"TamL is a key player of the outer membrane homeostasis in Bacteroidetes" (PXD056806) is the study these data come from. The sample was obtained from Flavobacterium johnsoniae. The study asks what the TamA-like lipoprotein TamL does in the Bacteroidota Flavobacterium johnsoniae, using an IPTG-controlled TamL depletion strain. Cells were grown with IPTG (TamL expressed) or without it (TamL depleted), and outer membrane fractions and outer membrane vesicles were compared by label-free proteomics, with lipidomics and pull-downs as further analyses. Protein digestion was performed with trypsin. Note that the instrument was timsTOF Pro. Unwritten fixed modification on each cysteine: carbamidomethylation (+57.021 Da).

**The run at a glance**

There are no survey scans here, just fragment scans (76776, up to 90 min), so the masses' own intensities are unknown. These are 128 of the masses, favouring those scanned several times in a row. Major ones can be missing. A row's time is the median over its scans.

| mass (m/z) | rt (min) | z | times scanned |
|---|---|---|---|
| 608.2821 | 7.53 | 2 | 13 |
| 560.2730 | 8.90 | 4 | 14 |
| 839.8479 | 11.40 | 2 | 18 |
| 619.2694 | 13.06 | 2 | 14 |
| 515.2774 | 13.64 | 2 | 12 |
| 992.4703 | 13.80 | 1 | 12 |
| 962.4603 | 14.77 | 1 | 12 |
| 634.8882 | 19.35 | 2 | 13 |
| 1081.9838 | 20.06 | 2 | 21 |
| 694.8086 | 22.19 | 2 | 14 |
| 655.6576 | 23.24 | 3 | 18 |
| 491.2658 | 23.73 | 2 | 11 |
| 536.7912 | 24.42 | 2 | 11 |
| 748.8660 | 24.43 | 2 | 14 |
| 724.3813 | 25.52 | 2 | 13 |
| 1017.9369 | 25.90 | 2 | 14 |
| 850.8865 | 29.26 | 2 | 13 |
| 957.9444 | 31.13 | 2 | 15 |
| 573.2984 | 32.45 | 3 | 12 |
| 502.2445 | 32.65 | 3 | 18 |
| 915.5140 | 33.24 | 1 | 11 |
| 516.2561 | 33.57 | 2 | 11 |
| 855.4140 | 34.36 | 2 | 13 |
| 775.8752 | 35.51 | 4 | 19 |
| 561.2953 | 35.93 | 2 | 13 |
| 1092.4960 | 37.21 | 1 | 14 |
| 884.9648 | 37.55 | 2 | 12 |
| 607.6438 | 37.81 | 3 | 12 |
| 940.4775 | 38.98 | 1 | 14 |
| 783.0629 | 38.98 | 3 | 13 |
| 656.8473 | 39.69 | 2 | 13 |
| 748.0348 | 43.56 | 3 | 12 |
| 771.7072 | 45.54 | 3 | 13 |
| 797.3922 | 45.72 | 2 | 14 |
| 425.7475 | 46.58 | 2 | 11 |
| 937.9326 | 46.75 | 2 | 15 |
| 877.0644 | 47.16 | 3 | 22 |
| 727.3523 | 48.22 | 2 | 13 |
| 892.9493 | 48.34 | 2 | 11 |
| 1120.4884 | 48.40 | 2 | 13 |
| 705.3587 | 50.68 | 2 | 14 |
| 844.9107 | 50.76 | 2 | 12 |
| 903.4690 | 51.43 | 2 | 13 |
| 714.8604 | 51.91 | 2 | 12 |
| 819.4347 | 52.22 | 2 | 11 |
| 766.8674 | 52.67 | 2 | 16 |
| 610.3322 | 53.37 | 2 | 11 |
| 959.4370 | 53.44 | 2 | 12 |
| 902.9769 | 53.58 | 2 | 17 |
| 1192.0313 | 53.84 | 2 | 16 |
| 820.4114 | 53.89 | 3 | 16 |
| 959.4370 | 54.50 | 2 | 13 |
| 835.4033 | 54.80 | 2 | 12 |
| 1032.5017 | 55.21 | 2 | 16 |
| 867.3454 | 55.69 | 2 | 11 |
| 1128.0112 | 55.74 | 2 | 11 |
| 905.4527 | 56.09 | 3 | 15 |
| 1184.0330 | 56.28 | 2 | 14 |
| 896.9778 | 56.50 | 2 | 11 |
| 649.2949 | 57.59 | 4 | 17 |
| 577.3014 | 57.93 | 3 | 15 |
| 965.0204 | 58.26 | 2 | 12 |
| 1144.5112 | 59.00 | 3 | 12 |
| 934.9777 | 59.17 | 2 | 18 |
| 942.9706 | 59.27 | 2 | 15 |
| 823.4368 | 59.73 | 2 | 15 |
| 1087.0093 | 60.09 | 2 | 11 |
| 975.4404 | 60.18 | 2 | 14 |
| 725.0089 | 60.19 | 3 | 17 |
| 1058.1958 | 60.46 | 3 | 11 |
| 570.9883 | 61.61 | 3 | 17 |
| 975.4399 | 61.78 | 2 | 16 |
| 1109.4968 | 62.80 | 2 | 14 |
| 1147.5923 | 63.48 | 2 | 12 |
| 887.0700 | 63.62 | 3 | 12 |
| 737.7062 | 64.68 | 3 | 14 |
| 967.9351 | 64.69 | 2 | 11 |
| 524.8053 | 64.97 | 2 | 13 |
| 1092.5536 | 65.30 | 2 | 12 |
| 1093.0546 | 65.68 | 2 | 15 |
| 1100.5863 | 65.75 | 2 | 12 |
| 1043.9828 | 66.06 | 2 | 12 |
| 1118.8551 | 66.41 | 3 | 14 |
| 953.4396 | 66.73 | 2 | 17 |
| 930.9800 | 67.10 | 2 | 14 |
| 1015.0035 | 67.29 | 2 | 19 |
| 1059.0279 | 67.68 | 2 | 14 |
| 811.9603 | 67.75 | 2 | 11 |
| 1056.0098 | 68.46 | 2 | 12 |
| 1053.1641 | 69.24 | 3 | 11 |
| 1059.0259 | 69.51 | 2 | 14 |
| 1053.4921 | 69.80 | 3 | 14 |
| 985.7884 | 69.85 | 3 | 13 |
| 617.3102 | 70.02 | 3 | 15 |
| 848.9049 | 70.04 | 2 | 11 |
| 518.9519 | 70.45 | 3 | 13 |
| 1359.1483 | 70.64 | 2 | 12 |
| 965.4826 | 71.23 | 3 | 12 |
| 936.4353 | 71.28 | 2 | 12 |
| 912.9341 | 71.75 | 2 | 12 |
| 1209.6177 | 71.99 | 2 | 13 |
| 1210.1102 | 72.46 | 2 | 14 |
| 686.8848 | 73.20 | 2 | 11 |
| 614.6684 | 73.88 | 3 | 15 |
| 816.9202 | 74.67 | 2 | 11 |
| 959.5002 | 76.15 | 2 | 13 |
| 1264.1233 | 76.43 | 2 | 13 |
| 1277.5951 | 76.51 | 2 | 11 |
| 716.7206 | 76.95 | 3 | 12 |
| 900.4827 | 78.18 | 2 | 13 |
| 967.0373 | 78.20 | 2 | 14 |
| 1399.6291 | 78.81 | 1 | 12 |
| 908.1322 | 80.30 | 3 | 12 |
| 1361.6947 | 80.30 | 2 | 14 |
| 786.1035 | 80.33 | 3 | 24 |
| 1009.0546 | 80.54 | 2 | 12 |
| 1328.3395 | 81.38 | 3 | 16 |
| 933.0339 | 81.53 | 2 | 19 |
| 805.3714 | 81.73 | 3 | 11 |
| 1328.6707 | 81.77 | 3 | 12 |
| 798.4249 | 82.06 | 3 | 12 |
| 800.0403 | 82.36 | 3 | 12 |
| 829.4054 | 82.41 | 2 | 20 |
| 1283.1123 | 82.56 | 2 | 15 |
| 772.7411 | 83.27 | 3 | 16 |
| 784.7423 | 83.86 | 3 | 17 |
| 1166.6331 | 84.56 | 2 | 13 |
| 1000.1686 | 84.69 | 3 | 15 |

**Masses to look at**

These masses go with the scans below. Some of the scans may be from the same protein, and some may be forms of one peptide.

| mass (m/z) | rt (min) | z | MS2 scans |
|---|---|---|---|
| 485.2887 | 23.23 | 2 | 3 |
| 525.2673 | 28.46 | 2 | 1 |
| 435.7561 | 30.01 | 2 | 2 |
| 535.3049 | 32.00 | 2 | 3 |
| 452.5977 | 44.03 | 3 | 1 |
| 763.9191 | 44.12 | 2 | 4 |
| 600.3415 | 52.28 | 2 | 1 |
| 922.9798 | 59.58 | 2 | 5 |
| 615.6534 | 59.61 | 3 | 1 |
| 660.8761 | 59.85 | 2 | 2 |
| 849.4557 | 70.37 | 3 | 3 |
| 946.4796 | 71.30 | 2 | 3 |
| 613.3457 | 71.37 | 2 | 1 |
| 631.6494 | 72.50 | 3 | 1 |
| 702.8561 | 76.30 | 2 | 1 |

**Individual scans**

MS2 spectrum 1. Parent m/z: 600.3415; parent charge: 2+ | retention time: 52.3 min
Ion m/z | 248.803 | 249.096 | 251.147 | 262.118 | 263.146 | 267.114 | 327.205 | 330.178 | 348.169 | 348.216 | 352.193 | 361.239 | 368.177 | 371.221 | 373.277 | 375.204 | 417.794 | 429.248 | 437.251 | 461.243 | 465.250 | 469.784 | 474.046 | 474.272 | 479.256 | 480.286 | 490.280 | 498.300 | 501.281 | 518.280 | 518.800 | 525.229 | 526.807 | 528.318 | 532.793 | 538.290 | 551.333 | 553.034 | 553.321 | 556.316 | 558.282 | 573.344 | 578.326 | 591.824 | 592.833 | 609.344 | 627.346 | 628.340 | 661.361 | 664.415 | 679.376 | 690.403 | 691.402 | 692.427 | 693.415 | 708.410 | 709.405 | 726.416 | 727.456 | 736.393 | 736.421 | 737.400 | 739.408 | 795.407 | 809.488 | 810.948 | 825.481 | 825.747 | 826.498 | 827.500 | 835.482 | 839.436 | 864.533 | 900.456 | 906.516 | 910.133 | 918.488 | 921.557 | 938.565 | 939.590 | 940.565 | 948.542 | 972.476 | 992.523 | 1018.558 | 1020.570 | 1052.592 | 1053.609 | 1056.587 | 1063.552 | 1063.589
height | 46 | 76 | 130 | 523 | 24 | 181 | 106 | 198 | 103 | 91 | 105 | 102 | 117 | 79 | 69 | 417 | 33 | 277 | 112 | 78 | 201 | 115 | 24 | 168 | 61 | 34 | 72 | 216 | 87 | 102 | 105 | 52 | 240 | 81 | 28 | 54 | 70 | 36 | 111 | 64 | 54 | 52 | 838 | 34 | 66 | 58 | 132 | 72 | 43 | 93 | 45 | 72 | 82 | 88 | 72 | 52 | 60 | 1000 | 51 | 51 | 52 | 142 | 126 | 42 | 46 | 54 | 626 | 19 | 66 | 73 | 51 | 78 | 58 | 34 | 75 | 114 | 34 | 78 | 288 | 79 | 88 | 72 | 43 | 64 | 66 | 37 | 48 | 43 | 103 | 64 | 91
Marked peaks:
  361.239 y3+ +ITK
  498.300 y4+ +H
  627.346 y5+ +E
  726.416 y6+ +V
  825.481 y7+ +V
  938.565 y8+ +L
  469.784 y8++
  1052.592 y9+ +N
  526.807 y9++
  262.118 b2+ +FN
  375.204 b3+ +L
  474.272 b4+ +V
  573.344 b5+ +V
  839.436 b7+ +EH
  480.286 y4-H2O+
  609.344 y5-H2O+
  708.410 y6-H2O+
  921.557 y8-NH3+
  556.316 b5-NH3+
  518.280 b9-H2O++
  591.824 p-NH3++
Likeliest peptide: FNLVVEHITK (prob. 0.99)

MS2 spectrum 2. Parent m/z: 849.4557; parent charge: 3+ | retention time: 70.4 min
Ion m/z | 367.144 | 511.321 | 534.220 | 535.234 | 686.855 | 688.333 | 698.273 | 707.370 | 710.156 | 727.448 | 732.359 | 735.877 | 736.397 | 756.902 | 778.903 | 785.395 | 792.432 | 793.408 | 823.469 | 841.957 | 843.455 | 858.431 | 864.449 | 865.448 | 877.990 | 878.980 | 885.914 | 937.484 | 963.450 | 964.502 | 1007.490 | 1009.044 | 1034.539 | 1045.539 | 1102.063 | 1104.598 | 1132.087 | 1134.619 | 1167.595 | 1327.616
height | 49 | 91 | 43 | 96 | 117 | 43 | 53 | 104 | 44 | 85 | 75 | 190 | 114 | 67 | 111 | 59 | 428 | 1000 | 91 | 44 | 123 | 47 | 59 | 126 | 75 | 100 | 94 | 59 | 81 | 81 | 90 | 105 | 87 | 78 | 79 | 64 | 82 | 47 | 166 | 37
Marked peaks:
  793.408 y7+
  864.449 y8+ +A
  1034.539 y10+ +AV
  1132.087 y22++
  1167.595 y23++ +A
  511.321 b6+
  823.469 b9+ +TNP
  707.370 b14++
  756.902 b15++ +V
  792.432 b16++ +A
  841.957 b17++ +V
  843.455 p-H2O+++
  534.220 int PGTYD
  688.333 int PKGEFE
Likeliest peptide: VIAGGITNPKGEFEVAVAPGTYDIK (prob. 0.90)

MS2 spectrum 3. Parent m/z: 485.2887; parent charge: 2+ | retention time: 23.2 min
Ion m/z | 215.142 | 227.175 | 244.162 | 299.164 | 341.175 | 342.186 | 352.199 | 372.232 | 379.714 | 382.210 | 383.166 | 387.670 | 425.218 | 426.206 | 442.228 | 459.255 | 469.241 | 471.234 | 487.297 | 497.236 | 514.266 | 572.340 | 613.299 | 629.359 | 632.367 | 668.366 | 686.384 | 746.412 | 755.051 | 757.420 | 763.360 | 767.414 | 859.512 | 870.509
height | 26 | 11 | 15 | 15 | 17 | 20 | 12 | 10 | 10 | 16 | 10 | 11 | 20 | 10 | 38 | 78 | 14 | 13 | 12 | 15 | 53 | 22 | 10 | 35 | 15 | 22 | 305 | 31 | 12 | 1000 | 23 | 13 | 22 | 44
Marked peaks:
  244.162 y2+ +PK
  459.255 y4+ +TN
  572.340 y5+ +I
  629.359 y6+ +G
  686.384 y7+ +G
  757.420 y8+ +A
  870.509 y9+ +I
  442.228 y4-NH3+
  668.366 y7-H2O+
Likeliest peptide: VIAGGITNPK (prob. 0.99)

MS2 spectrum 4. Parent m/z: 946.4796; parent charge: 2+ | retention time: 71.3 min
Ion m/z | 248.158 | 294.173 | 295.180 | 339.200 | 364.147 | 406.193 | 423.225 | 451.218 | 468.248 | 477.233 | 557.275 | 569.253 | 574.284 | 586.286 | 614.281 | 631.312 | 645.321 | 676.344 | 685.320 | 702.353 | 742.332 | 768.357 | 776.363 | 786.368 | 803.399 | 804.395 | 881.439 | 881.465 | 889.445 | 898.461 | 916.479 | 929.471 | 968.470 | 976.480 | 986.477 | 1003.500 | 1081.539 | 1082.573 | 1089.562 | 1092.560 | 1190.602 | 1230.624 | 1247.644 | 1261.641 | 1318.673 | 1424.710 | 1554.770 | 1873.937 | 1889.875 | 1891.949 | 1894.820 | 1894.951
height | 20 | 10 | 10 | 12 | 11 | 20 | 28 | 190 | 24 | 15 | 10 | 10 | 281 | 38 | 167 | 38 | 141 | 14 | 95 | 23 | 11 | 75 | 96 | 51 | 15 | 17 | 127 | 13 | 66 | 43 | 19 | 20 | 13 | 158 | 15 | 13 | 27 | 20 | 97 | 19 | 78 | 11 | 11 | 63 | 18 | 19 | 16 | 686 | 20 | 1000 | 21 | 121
Marked peaks:
  248.158 y2+ +TK
  477.233 y4+ +ND
  574.284 y5+ +P
  645.321 y6+ +A
  776.363 y7+ +M
  889.445 y8+ +I
  976.480 y9+ +S
  1089.562 y10+ +I
  1190.602 y11+ +T
  1261.641 y12+ +A
  1424.710 y13+ +Y
  339.200 b3+ +QPL
  468.248 b4+ +E
  631.312 b5+ +Y
  702.353 b6+ +A
  803.399 b7+ +T
  916.479 b8+ +I
  1003.500 b9+ +S
  1247.644 b11+ +IM
  1318.673 b12+ +A
  451.218 b4-NH3+
  614.281 b5-NH3+
  685.320 b6-NH3+
  786.368 b7-NH3+
  898.461 b8-H2O+
  986.477 b9-NH3+
  1230.624 b11-NH3+
  1891.949 p+
Likeliest peptide: QPLEYATISIMAPNDTK (prob. 0.99)

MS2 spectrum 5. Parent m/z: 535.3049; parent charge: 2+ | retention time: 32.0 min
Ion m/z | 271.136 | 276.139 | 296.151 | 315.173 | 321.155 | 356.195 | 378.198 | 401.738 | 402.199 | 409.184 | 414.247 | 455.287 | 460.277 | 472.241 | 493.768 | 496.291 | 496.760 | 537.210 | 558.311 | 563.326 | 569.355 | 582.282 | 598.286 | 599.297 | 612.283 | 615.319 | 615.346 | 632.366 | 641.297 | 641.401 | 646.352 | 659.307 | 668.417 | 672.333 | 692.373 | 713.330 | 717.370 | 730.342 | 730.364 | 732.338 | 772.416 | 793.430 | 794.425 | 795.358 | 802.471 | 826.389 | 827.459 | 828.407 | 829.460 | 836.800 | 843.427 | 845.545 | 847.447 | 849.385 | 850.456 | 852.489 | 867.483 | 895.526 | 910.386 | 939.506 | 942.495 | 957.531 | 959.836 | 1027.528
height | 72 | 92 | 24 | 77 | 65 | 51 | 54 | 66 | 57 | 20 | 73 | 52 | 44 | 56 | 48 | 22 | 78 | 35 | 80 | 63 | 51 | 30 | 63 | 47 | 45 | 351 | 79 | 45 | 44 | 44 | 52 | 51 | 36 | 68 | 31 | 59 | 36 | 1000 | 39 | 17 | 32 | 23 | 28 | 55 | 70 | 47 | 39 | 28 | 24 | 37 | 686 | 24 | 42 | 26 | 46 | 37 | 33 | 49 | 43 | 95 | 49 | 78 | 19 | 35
Marked peaks:
  402.199 y4+
  615.319 y6+ +GR
  730.342 y7+ +D
  843.427 y8+ +I
  455.287 b4+
  668.417 b6+ +GR
  852.489 b8+ +PS
  271.136 y5-NH3++
  598.286 y6-NH3+
  713.330 y7-NH3+
  826.389 y8-NH3+
  939.506 y9-NH3+
Likeliest peptide: ILIDGRPSQA (prob. 0.98)

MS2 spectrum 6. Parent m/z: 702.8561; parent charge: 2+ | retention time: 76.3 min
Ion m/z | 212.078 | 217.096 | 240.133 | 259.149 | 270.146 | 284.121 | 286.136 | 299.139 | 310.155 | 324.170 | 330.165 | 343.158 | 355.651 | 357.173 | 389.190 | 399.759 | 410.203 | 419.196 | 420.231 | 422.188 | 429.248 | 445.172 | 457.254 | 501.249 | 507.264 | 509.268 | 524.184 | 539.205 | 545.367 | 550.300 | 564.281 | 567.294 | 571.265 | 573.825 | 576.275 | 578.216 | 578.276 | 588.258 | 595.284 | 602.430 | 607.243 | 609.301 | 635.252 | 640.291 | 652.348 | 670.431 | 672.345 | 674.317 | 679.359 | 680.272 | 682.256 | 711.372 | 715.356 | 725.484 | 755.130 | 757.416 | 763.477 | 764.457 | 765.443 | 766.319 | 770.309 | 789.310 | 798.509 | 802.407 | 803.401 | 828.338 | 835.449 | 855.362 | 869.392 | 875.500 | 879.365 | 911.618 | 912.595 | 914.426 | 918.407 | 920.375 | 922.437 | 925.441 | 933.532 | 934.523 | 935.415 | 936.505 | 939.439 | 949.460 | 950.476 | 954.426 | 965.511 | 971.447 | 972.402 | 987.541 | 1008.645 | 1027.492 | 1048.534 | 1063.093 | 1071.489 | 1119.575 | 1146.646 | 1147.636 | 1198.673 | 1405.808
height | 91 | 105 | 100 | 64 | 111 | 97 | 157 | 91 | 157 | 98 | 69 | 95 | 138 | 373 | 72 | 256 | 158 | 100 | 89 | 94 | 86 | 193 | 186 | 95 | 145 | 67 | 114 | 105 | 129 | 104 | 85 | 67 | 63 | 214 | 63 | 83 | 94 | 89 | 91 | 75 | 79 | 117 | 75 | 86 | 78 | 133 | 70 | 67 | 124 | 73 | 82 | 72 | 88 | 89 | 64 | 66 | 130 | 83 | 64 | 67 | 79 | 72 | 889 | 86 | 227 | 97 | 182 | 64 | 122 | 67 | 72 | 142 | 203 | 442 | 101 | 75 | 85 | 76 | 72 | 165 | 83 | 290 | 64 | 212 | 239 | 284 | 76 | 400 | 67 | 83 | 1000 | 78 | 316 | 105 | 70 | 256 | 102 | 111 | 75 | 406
Marked peaks:
  715.356 y5+
  802.407 y6+ +S
  949.460 y7+ +F
  1048.534 y8+ +V
  1119.575 y9+ +A
  286.136 b3+ +DGL
  357.173 b4+ +A
  672.345 b7-H2O+
Likeliest peptide: DGLAVFSEIYYK (prob. 0.90)

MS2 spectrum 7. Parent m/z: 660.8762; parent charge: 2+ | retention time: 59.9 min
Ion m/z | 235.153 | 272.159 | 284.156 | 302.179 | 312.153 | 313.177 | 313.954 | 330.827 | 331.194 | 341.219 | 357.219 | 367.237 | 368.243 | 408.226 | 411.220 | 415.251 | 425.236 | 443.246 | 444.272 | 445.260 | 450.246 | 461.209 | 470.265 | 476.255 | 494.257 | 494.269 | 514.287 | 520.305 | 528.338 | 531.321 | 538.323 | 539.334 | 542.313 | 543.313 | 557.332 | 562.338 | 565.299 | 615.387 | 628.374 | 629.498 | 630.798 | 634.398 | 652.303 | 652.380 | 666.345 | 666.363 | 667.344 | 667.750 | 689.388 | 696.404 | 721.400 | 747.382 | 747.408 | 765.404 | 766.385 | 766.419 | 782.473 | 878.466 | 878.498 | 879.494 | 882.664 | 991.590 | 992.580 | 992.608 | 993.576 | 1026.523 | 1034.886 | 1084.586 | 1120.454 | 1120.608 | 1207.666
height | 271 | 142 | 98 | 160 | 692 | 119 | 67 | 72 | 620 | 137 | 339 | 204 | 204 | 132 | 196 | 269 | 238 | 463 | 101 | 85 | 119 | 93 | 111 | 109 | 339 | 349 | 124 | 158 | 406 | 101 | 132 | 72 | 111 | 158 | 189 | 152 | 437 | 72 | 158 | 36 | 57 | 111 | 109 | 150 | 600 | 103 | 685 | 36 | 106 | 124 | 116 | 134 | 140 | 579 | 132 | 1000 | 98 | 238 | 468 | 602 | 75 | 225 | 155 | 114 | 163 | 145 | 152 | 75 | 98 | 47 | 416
Marked peaks:
  331.194 y3+ +PSK
  494.257 y4+ +Y
  565.299 y5+ +A
  666.345 y6+ +T
  765.404 y7+ +V
  878.498 y8+ +L
  991.590 y9+ +L
  1120.608 y10+ +E
  1207.666 y11+ +S
  443.246 b4+
  476.255 y4-H2O+
  747.408 y7-H2O+
  312.153 b3-H2O+
  425.236 b4-H2O+
  538.323 b5-H2O+
  415.251 a4+
  272.159 int VTA
Likeliest peptide: ISELLVTAYPSK (prob. 0.99)

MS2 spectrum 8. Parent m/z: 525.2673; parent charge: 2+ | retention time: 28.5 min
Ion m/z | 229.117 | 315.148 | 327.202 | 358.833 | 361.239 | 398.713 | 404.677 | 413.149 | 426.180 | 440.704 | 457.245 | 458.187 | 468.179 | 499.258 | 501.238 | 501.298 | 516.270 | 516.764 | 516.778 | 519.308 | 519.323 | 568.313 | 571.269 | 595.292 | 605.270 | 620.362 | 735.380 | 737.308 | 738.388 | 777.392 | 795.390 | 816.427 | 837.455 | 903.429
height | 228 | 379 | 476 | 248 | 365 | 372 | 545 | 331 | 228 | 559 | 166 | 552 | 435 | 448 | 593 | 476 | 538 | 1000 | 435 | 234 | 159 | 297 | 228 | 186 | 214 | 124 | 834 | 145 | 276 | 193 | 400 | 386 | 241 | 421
Marked peaks:
  361.239 y3+ +TIK
  519.308 y5+ +TG
  620.362 y6+ +T
  735.380 y7+ +D
  315.148 b2+ +QW
  903.429 b8+
  501.298 y5-H2O+
  413.149 b3-NH3+
  516.270 p-H2O++
Likeliest peptide: QWDTTGTIK (prob. 0.98)

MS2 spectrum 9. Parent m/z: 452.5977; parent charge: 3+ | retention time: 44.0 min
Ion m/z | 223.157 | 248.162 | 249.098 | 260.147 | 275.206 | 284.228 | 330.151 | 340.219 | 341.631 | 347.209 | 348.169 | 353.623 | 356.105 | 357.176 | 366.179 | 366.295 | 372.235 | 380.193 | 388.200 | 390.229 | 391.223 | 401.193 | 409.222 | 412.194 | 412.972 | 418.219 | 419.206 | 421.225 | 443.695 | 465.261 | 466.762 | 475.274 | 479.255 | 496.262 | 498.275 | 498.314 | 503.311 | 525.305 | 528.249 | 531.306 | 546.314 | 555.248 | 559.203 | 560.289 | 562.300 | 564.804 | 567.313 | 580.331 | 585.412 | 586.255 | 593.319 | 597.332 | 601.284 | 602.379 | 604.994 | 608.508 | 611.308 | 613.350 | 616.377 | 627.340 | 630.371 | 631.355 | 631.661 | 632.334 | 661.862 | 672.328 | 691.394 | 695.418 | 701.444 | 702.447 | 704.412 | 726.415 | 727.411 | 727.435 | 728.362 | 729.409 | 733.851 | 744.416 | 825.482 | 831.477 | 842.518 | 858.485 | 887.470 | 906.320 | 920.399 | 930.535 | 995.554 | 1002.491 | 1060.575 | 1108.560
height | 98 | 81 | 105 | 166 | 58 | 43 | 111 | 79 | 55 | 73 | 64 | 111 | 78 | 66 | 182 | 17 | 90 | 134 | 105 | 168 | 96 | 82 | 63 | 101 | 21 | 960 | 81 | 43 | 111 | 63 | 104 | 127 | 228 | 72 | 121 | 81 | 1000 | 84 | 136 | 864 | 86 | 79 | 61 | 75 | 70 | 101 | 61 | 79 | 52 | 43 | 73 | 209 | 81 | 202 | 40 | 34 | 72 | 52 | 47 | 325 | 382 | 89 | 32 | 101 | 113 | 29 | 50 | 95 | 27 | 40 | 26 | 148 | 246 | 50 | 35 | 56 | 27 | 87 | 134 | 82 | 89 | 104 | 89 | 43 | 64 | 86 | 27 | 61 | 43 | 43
Compared with scan 1, the neutral mass is about 156.10 Da heavier. Recurring here: scan 1's y5+, y6+ and y7+. Moved by the same mass: that scan's b2+ to 418.219 (b3+ here), b3+ to 531.306 (b4+ here), b4+ to 630.371 (b5+ here), b7+ to 995.554 (b8+ here).
Marked peaks:
  248.162 y2+ +TK
  627.340 y5+ +EHI
  726.415 y6+ +V
  825.482 y7+ +V
  418.219 b3+ +RFN
  531.306 b4+ +L
  630.371 b5+ +V
  858.485 b7+ +VE
  995.554 b8+ +H
  498.275 b8++
  401.193 b3-NH3+
  613.350 b5-NH3+
  390.229 a3+
  503.311 a4+
  602.379 a5+
  348.169 int VEH-H2O
  366.179 int VEH
  380.193 int EHI
Likeliest peptide: RFNLVVEHITK (prob. 0.99)

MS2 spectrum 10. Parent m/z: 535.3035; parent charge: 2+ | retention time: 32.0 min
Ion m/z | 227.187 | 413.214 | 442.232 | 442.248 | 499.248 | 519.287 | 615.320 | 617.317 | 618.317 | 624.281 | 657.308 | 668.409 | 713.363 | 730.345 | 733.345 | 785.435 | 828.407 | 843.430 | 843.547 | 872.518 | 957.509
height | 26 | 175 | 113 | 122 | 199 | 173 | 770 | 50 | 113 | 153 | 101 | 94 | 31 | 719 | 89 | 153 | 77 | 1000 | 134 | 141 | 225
Same precursor as scan 5 and at about the same time. Shared peaks include scan 5's b6+, y6+, y7+ and y8+.
Marked peaks:
  615.320 y6+
  730.345 y7+ +D
  843.430 y8+ +I
  668.409 b6+
  413.214 y8-H2O++
Likeliest peptide: ILIDGRPSQA (prob. 0.90)

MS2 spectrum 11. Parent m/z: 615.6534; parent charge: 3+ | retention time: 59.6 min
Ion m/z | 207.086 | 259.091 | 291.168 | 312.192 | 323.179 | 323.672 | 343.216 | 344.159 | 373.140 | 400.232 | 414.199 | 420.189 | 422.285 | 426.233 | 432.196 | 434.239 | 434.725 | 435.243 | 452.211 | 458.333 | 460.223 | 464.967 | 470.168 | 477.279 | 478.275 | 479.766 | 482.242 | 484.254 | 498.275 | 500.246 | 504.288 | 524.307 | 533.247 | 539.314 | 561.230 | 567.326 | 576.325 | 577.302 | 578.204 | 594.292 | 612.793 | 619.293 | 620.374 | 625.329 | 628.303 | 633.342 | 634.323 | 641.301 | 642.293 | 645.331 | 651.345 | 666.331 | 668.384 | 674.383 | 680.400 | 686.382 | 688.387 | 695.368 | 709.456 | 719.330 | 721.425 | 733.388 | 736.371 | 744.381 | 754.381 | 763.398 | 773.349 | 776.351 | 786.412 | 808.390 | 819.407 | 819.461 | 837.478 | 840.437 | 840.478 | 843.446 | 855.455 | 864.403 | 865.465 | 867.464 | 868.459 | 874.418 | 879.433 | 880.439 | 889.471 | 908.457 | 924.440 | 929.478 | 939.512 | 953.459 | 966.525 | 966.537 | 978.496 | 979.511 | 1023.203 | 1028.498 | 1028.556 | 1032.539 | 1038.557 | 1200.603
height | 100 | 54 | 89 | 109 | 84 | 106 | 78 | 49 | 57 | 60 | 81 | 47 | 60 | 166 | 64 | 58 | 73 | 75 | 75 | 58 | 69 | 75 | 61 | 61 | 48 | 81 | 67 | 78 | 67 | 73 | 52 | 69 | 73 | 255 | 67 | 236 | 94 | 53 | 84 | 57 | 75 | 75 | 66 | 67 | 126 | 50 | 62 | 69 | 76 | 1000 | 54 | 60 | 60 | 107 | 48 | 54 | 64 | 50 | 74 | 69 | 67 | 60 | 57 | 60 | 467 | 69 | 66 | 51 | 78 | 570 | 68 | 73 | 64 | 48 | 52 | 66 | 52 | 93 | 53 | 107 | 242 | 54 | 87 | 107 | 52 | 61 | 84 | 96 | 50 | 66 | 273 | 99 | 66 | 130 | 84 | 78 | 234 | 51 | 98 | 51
Marked peaks:
  434.239 y4+
  645.331 y6+ +PN
  808.390 y7+ +Y
  879.433 y8+ +A
  978.496 y9+ +V
  641.301 b6+
  754.381 b7+ +L
  867.464 b8+ +L
  966.525 b9+ +V
  1200.603 b11+ +AY
  628.303 y6-NH3+
  651.345 y12-NH3++
  736.371 b7-H2O+
  426.233 int PTNL
Likeliest peptide: AEQPTNLLVAYPNSTAR (prob. 0.90)

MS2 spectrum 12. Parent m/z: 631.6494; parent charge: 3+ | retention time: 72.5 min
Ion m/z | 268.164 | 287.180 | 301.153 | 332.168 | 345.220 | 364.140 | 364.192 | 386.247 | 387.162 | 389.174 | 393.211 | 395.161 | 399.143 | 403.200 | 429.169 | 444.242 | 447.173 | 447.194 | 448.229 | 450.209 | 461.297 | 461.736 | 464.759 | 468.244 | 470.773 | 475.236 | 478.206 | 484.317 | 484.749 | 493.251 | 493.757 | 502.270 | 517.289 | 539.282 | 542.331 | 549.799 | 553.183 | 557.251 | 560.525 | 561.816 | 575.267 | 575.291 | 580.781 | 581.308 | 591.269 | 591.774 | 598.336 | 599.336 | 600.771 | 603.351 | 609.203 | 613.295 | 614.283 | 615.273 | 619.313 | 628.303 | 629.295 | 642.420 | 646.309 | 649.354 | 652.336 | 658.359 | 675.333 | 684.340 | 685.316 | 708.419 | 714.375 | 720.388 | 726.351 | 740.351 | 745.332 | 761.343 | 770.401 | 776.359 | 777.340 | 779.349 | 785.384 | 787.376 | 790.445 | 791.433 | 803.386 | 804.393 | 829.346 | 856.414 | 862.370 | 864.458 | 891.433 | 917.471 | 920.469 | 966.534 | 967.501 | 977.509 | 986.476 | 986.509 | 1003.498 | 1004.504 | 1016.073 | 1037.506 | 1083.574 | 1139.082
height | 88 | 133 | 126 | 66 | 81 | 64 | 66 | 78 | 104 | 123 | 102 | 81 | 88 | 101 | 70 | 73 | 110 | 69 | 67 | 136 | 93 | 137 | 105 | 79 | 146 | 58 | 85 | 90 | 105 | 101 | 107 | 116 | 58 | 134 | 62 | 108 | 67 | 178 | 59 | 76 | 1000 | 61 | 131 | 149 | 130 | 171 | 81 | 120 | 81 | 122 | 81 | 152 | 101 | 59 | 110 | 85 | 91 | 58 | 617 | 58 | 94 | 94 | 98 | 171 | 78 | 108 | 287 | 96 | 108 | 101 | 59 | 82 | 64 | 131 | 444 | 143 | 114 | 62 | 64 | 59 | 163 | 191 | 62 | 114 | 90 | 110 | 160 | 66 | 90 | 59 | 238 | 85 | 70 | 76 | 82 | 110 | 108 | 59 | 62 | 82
Against scan 4, this peptide measures about 0.98 Da heavier. Recurring here: that scan's b4+, b7+ and b9+. Moved by the same mass: that scan's y4+ to 478.206, y5+ to 575.267, y6+ to 646.309, y7+ to 777.340.
Marked peaks:
  478.206 y4+
  575.267 y5+ +P
  646.309 y6+ +A
  777.340 y7+ +M
  389.174 y7++
  468.244 b4+
  803.386 b7+ +YAT
  1003.498 b9+ +IS
  557.251 y5-H2O+
  628.303 y6-H2O+
  613.295 b5-H2O+
  614.283 b5-NH3+
  684.340 b6-H2O+
  685.316 b6-NH3+
  785.384 b7-H2O+
  986.476 b9-NH3+
  403.200 int SIMA
  675.333 int PLEYAT
Likeliest peptide: QPLEYATISIMAPN(deam)DTK (prob. 0.85)

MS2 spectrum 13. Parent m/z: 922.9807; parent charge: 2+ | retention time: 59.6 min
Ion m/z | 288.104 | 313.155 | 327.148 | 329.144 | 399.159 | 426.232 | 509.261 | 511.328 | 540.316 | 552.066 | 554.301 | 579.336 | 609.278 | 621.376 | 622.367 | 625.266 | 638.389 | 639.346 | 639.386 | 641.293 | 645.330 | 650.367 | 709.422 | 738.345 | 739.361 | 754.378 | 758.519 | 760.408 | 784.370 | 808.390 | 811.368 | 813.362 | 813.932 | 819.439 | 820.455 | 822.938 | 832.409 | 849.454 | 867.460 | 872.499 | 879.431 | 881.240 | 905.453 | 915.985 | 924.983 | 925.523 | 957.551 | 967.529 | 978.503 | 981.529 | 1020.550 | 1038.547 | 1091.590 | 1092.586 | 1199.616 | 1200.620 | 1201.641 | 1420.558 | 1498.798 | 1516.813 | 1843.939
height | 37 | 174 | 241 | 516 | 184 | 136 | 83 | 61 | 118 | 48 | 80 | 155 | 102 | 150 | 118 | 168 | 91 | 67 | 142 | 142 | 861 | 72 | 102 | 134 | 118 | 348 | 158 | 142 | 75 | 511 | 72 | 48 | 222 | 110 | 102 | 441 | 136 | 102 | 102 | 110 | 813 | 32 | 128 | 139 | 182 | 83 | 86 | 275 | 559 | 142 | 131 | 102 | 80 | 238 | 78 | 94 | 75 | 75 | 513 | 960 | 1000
Same neutral mass as scan 11, in a different charge state and at about the same time. The peaks in common include that scan's b6+, b7+, b8+, b11+, y6+, y7+, y8+ and y9+.
Marked peaks:
  645.330 y6+
  808.390 y7+ +Y
  879.431 y8+ +A
  978.503 y9+ +V
  1091.590 y10+ +L
  1516.813 y14+
  822.938 y15++ +Q
  329.144 b3+ +AEQ
  641.293 b6+ +PTN
  754.378 b7+ +L
  867.460 b8+ +L
  1200.620 b11+ +VAY
  1498.798 y14-H2O+
  813.932 y15-H2O++
  849.454 b8-H2O+
  1020.550 b10-NH3+
  426.232 int PTNL
  638.389 int PTNLLV
Likeliest peptide: AEQPTNLLVAYPNSTAR (prob. 0.99)

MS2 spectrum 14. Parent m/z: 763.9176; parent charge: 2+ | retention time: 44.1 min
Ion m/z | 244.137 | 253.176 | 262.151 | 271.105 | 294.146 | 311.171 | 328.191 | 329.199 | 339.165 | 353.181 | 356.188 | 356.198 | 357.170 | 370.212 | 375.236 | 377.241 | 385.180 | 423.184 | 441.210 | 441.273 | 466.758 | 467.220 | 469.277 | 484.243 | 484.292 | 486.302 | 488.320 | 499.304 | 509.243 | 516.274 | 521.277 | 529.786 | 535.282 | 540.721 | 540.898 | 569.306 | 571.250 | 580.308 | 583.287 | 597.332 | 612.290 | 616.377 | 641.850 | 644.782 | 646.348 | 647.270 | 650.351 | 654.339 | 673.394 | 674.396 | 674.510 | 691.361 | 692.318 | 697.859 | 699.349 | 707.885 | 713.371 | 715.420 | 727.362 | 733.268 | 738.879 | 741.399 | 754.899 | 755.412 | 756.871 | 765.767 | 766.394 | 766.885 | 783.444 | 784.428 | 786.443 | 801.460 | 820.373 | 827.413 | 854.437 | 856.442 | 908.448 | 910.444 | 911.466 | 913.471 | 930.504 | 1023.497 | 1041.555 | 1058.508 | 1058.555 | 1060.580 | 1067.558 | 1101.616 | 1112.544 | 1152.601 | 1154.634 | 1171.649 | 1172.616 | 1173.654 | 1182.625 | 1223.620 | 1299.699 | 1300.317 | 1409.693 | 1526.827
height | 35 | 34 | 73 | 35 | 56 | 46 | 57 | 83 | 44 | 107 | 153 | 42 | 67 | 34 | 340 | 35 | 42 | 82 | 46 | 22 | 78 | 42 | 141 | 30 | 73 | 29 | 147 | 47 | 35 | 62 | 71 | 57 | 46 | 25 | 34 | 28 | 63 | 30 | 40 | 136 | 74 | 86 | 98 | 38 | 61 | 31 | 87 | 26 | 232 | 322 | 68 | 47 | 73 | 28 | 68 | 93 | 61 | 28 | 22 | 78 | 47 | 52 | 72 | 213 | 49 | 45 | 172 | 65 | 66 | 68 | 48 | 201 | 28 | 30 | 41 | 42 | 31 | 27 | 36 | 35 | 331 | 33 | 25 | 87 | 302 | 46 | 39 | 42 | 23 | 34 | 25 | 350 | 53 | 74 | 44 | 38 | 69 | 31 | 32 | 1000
Marked peaks:
  262.151 y2+ +SR
  375.236 y3+ +L
  488.320 y4+ +I
  616.377 y5+ +Q
  673.394 y6+ +G
  801.460 y7+ +Q
  930.504 y8+ +E
  1058.555 y9+ +Q
  529.786 y9++
  1171.649 y10+ +L
  1299.699 y11+ +Q
  650.351 y11++
  356.188 b3+ +LNQ
  469.277 b4+ +L
  597.332 b5+ +Q
  854.437 b7+ +EQ
  911.466 b8+ +G
  1152.601 b10+ +QI
  244.137 y2-H2O+
  783.444 y7-H2O+
  784.428 y7-NH3+
  913.471 y8-NH3+
  521.277 y9-NH3++
  1154.634 y10-NH3+
  641.850 y11-NH3++
  339.165 b3-NH3+
  580.308 b5-NH3+
  328.191 a3+
  754.899 p-H2O++
  755.412 p-NH3++
  1526.827 p+
Likeliest peptide: LNQLQEQGQILSR (prob. 0.99)

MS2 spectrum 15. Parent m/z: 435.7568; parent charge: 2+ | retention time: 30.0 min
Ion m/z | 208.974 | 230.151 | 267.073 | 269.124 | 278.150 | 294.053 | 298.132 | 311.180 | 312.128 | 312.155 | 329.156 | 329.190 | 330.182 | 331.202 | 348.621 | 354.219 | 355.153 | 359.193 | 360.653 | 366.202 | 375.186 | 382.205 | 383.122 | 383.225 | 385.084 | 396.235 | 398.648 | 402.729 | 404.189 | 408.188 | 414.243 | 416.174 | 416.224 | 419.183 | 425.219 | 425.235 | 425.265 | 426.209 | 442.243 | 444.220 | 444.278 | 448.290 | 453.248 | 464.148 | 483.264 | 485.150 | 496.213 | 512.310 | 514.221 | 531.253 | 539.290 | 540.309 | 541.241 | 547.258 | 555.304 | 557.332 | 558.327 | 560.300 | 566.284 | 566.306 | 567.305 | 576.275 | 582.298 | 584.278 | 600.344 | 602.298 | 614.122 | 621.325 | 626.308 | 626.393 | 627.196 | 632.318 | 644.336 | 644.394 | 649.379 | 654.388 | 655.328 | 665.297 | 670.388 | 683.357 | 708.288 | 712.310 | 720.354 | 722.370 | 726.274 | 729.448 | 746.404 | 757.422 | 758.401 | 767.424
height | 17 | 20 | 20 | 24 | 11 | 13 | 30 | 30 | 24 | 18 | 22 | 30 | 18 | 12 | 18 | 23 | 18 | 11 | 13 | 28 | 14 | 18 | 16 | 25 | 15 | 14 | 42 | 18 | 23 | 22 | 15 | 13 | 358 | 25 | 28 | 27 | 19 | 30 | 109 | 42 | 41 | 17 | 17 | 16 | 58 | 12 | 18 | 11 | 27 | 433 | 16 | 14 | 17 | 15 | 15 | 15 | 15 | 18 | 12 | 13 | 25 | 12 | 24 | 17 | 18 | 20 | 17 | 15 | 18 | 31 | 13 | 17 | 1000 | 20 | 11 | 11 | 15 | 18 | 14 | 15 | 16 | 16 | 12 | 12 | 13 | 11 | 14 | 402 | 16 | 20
Compared with scan 10, this peptide measures about 199.09 Da lighter. Shifted by that mass: that scan's y6+ to 416.224 (y4+ here), y7+ to 531.253 (y5+ here), y8+ to 644.336 (y6+ here).
Marked peaks:
  416.224 y4+
  531.253 y5+ +D
  644.336 y6+ +I
  757.422 y7+ +L
  512.310 b5+
  514.221 y5-NH3+
  329.156 int DGR
  426.209 int DGRP
  442.243 int IDGR
Likeliest peptide: ILIDGRPS (prob. 0.98)

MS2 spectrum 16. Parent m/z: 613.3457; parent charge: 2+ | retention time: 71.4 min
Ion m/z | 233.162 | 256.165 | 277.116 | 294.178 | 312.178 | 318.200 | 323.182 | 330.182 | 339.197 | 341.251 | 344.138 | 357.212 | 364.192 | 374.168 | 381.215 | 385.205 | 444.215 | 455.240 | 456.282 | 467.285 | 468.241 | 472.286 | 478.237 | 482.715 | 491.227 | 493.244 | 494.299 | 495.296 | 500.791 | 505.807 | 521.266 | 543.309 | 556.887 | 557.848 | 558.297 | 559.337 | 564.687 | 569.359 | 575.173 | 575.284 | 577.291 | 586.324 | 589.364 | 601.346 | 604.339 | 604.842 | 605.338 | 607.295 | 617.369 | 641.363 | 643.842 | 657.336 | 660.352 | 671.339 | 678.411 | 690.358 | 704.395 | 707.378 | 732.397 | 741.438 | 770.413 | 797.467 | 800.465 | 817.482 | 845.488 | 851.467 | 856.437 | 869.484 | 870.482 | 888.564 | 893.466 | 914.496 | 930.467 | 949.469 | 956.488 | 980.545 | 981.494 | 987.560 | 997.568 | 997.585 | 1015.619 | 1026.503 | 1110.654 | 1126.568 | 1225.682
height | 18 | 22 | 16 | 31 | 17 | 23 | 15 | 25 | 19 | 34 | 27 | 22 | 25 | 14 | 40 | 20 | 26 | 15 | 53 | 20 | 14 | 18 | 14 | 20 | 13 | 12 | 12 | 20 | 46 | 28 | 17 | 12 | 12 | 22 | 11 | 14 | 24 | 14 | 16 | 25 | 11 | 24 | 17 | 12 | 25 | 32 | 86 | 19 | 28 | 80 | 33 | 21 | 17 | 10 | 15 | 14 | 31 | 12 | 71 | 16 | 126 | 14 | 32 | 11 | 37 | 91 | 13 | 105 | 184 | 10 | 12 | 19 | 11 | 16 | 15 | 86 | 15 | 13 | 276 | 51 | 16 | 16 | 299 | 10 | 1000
Marked peaks:
  294.178 y2+ +FK
  381.215 y3+ +S
  494.299 y4+ +I
  641.363 y5+ +F
  770.413 y6+ +E
  869.484 y7+ +V
  997.568 y8+ +K
  1110.654 y9+ +I
  357.212 b3+ +DIK
  456.282 b4+ +V
  732.397 b6+ +EF
  845.488 b7+ +I
  364.192 y3-NH3+
  312.178 y5-H2O++
  851.467 y7-H2O+
  980.545 y8-NH3+
  339.197 b3-H2O+
  914.496 b8-H2O+
  704.395 a6+
  817.482 a7+
  604.339 p-H2O++
  604.842 p-NH3++
  1225.682 p+
Likeliest peptide: DIKVEFISFK (prob. 0.99)

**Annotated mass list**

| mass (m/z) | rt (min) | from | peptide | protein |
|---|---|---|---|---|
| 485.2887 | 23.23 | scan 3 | VIAGGITNPK | TonB-dependent receptor (A5FAJ0) |
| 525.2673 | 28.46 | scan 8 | QWDTTGTIK | Membrane protein YfhO (A5FH64) |
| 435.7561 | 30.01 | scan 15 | ILIDGRPS | TonB-dependent receptor (A5FAJ0) |
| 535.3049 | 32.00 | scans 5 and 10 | ILIDGRPSQA | TonB-dependent receptor (A5FAJ0) |
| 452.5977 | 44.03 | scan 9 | RFNLVVEHITK | RagB/SusD domain protein (A5FFU9) |
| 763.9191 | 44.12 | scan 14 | LNQLQEQGQILSR | TonB-dependent receptor (A5FND5) |
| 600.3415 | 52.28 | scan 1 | FNLVVEHITK | RagB/SusD domain protein (A5FFU9) |
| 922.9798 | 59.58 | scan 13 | AEQPTNLLVAYPNSTAR | RagB/SusD domain protein (A5FFU9) |
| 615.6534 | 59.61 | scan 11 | AEQPTNLLVAYPNSTAR | RagB/SusD domain protein (A5FFU9) |
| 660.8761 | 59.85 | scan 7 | ISELLVTAYPSK | RagB/SusD domain protein (A5FFU9) |
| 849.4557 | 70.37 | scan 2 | VIAGGITNPKGEFEVAVAPGTYDIK | TonB-dependent receptor (A5FAJ0) |
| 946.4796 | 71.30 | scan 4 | QPLEYATISIMAPNDTK | TonB-dependent receptor (A5FAJ0) |
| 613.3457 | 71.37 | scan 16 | DIKVEFISFK | TonB-dependent receptor (A5FAJ0) |
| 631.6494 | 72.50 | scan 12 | QPLEYATISIMAPN(deam)DTK | TonB-dependent receptor (A5FAJ0) |
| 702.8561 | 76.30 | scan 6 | DGLAVFSEIYYK | Membrane protein YfhO (A5FH64) |

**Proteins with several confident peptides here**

- Scans 1, 7, 9, 11 and 13: 4 peptides of RagB/SusD domain protein (Fjoh_2893, A5FFU9). These scans cover residues 39-50, 264-280 and 446-456 of its 492 residues.
- Scans 2, 3, 4, 5, 10, 12, 15 and 16: 6 peptides of TonB-dependent receptor (Fjoh_4785, A5FAJ0). These scans cover residues 44-92 and 181-190 of its 822 residues.
- Scans 6 and 8: 2 peptides of Membrane protein YfhO (Fjoh_2424, A5FH64). These scans cover residues 699-707 and 725-736 of its 812 residues.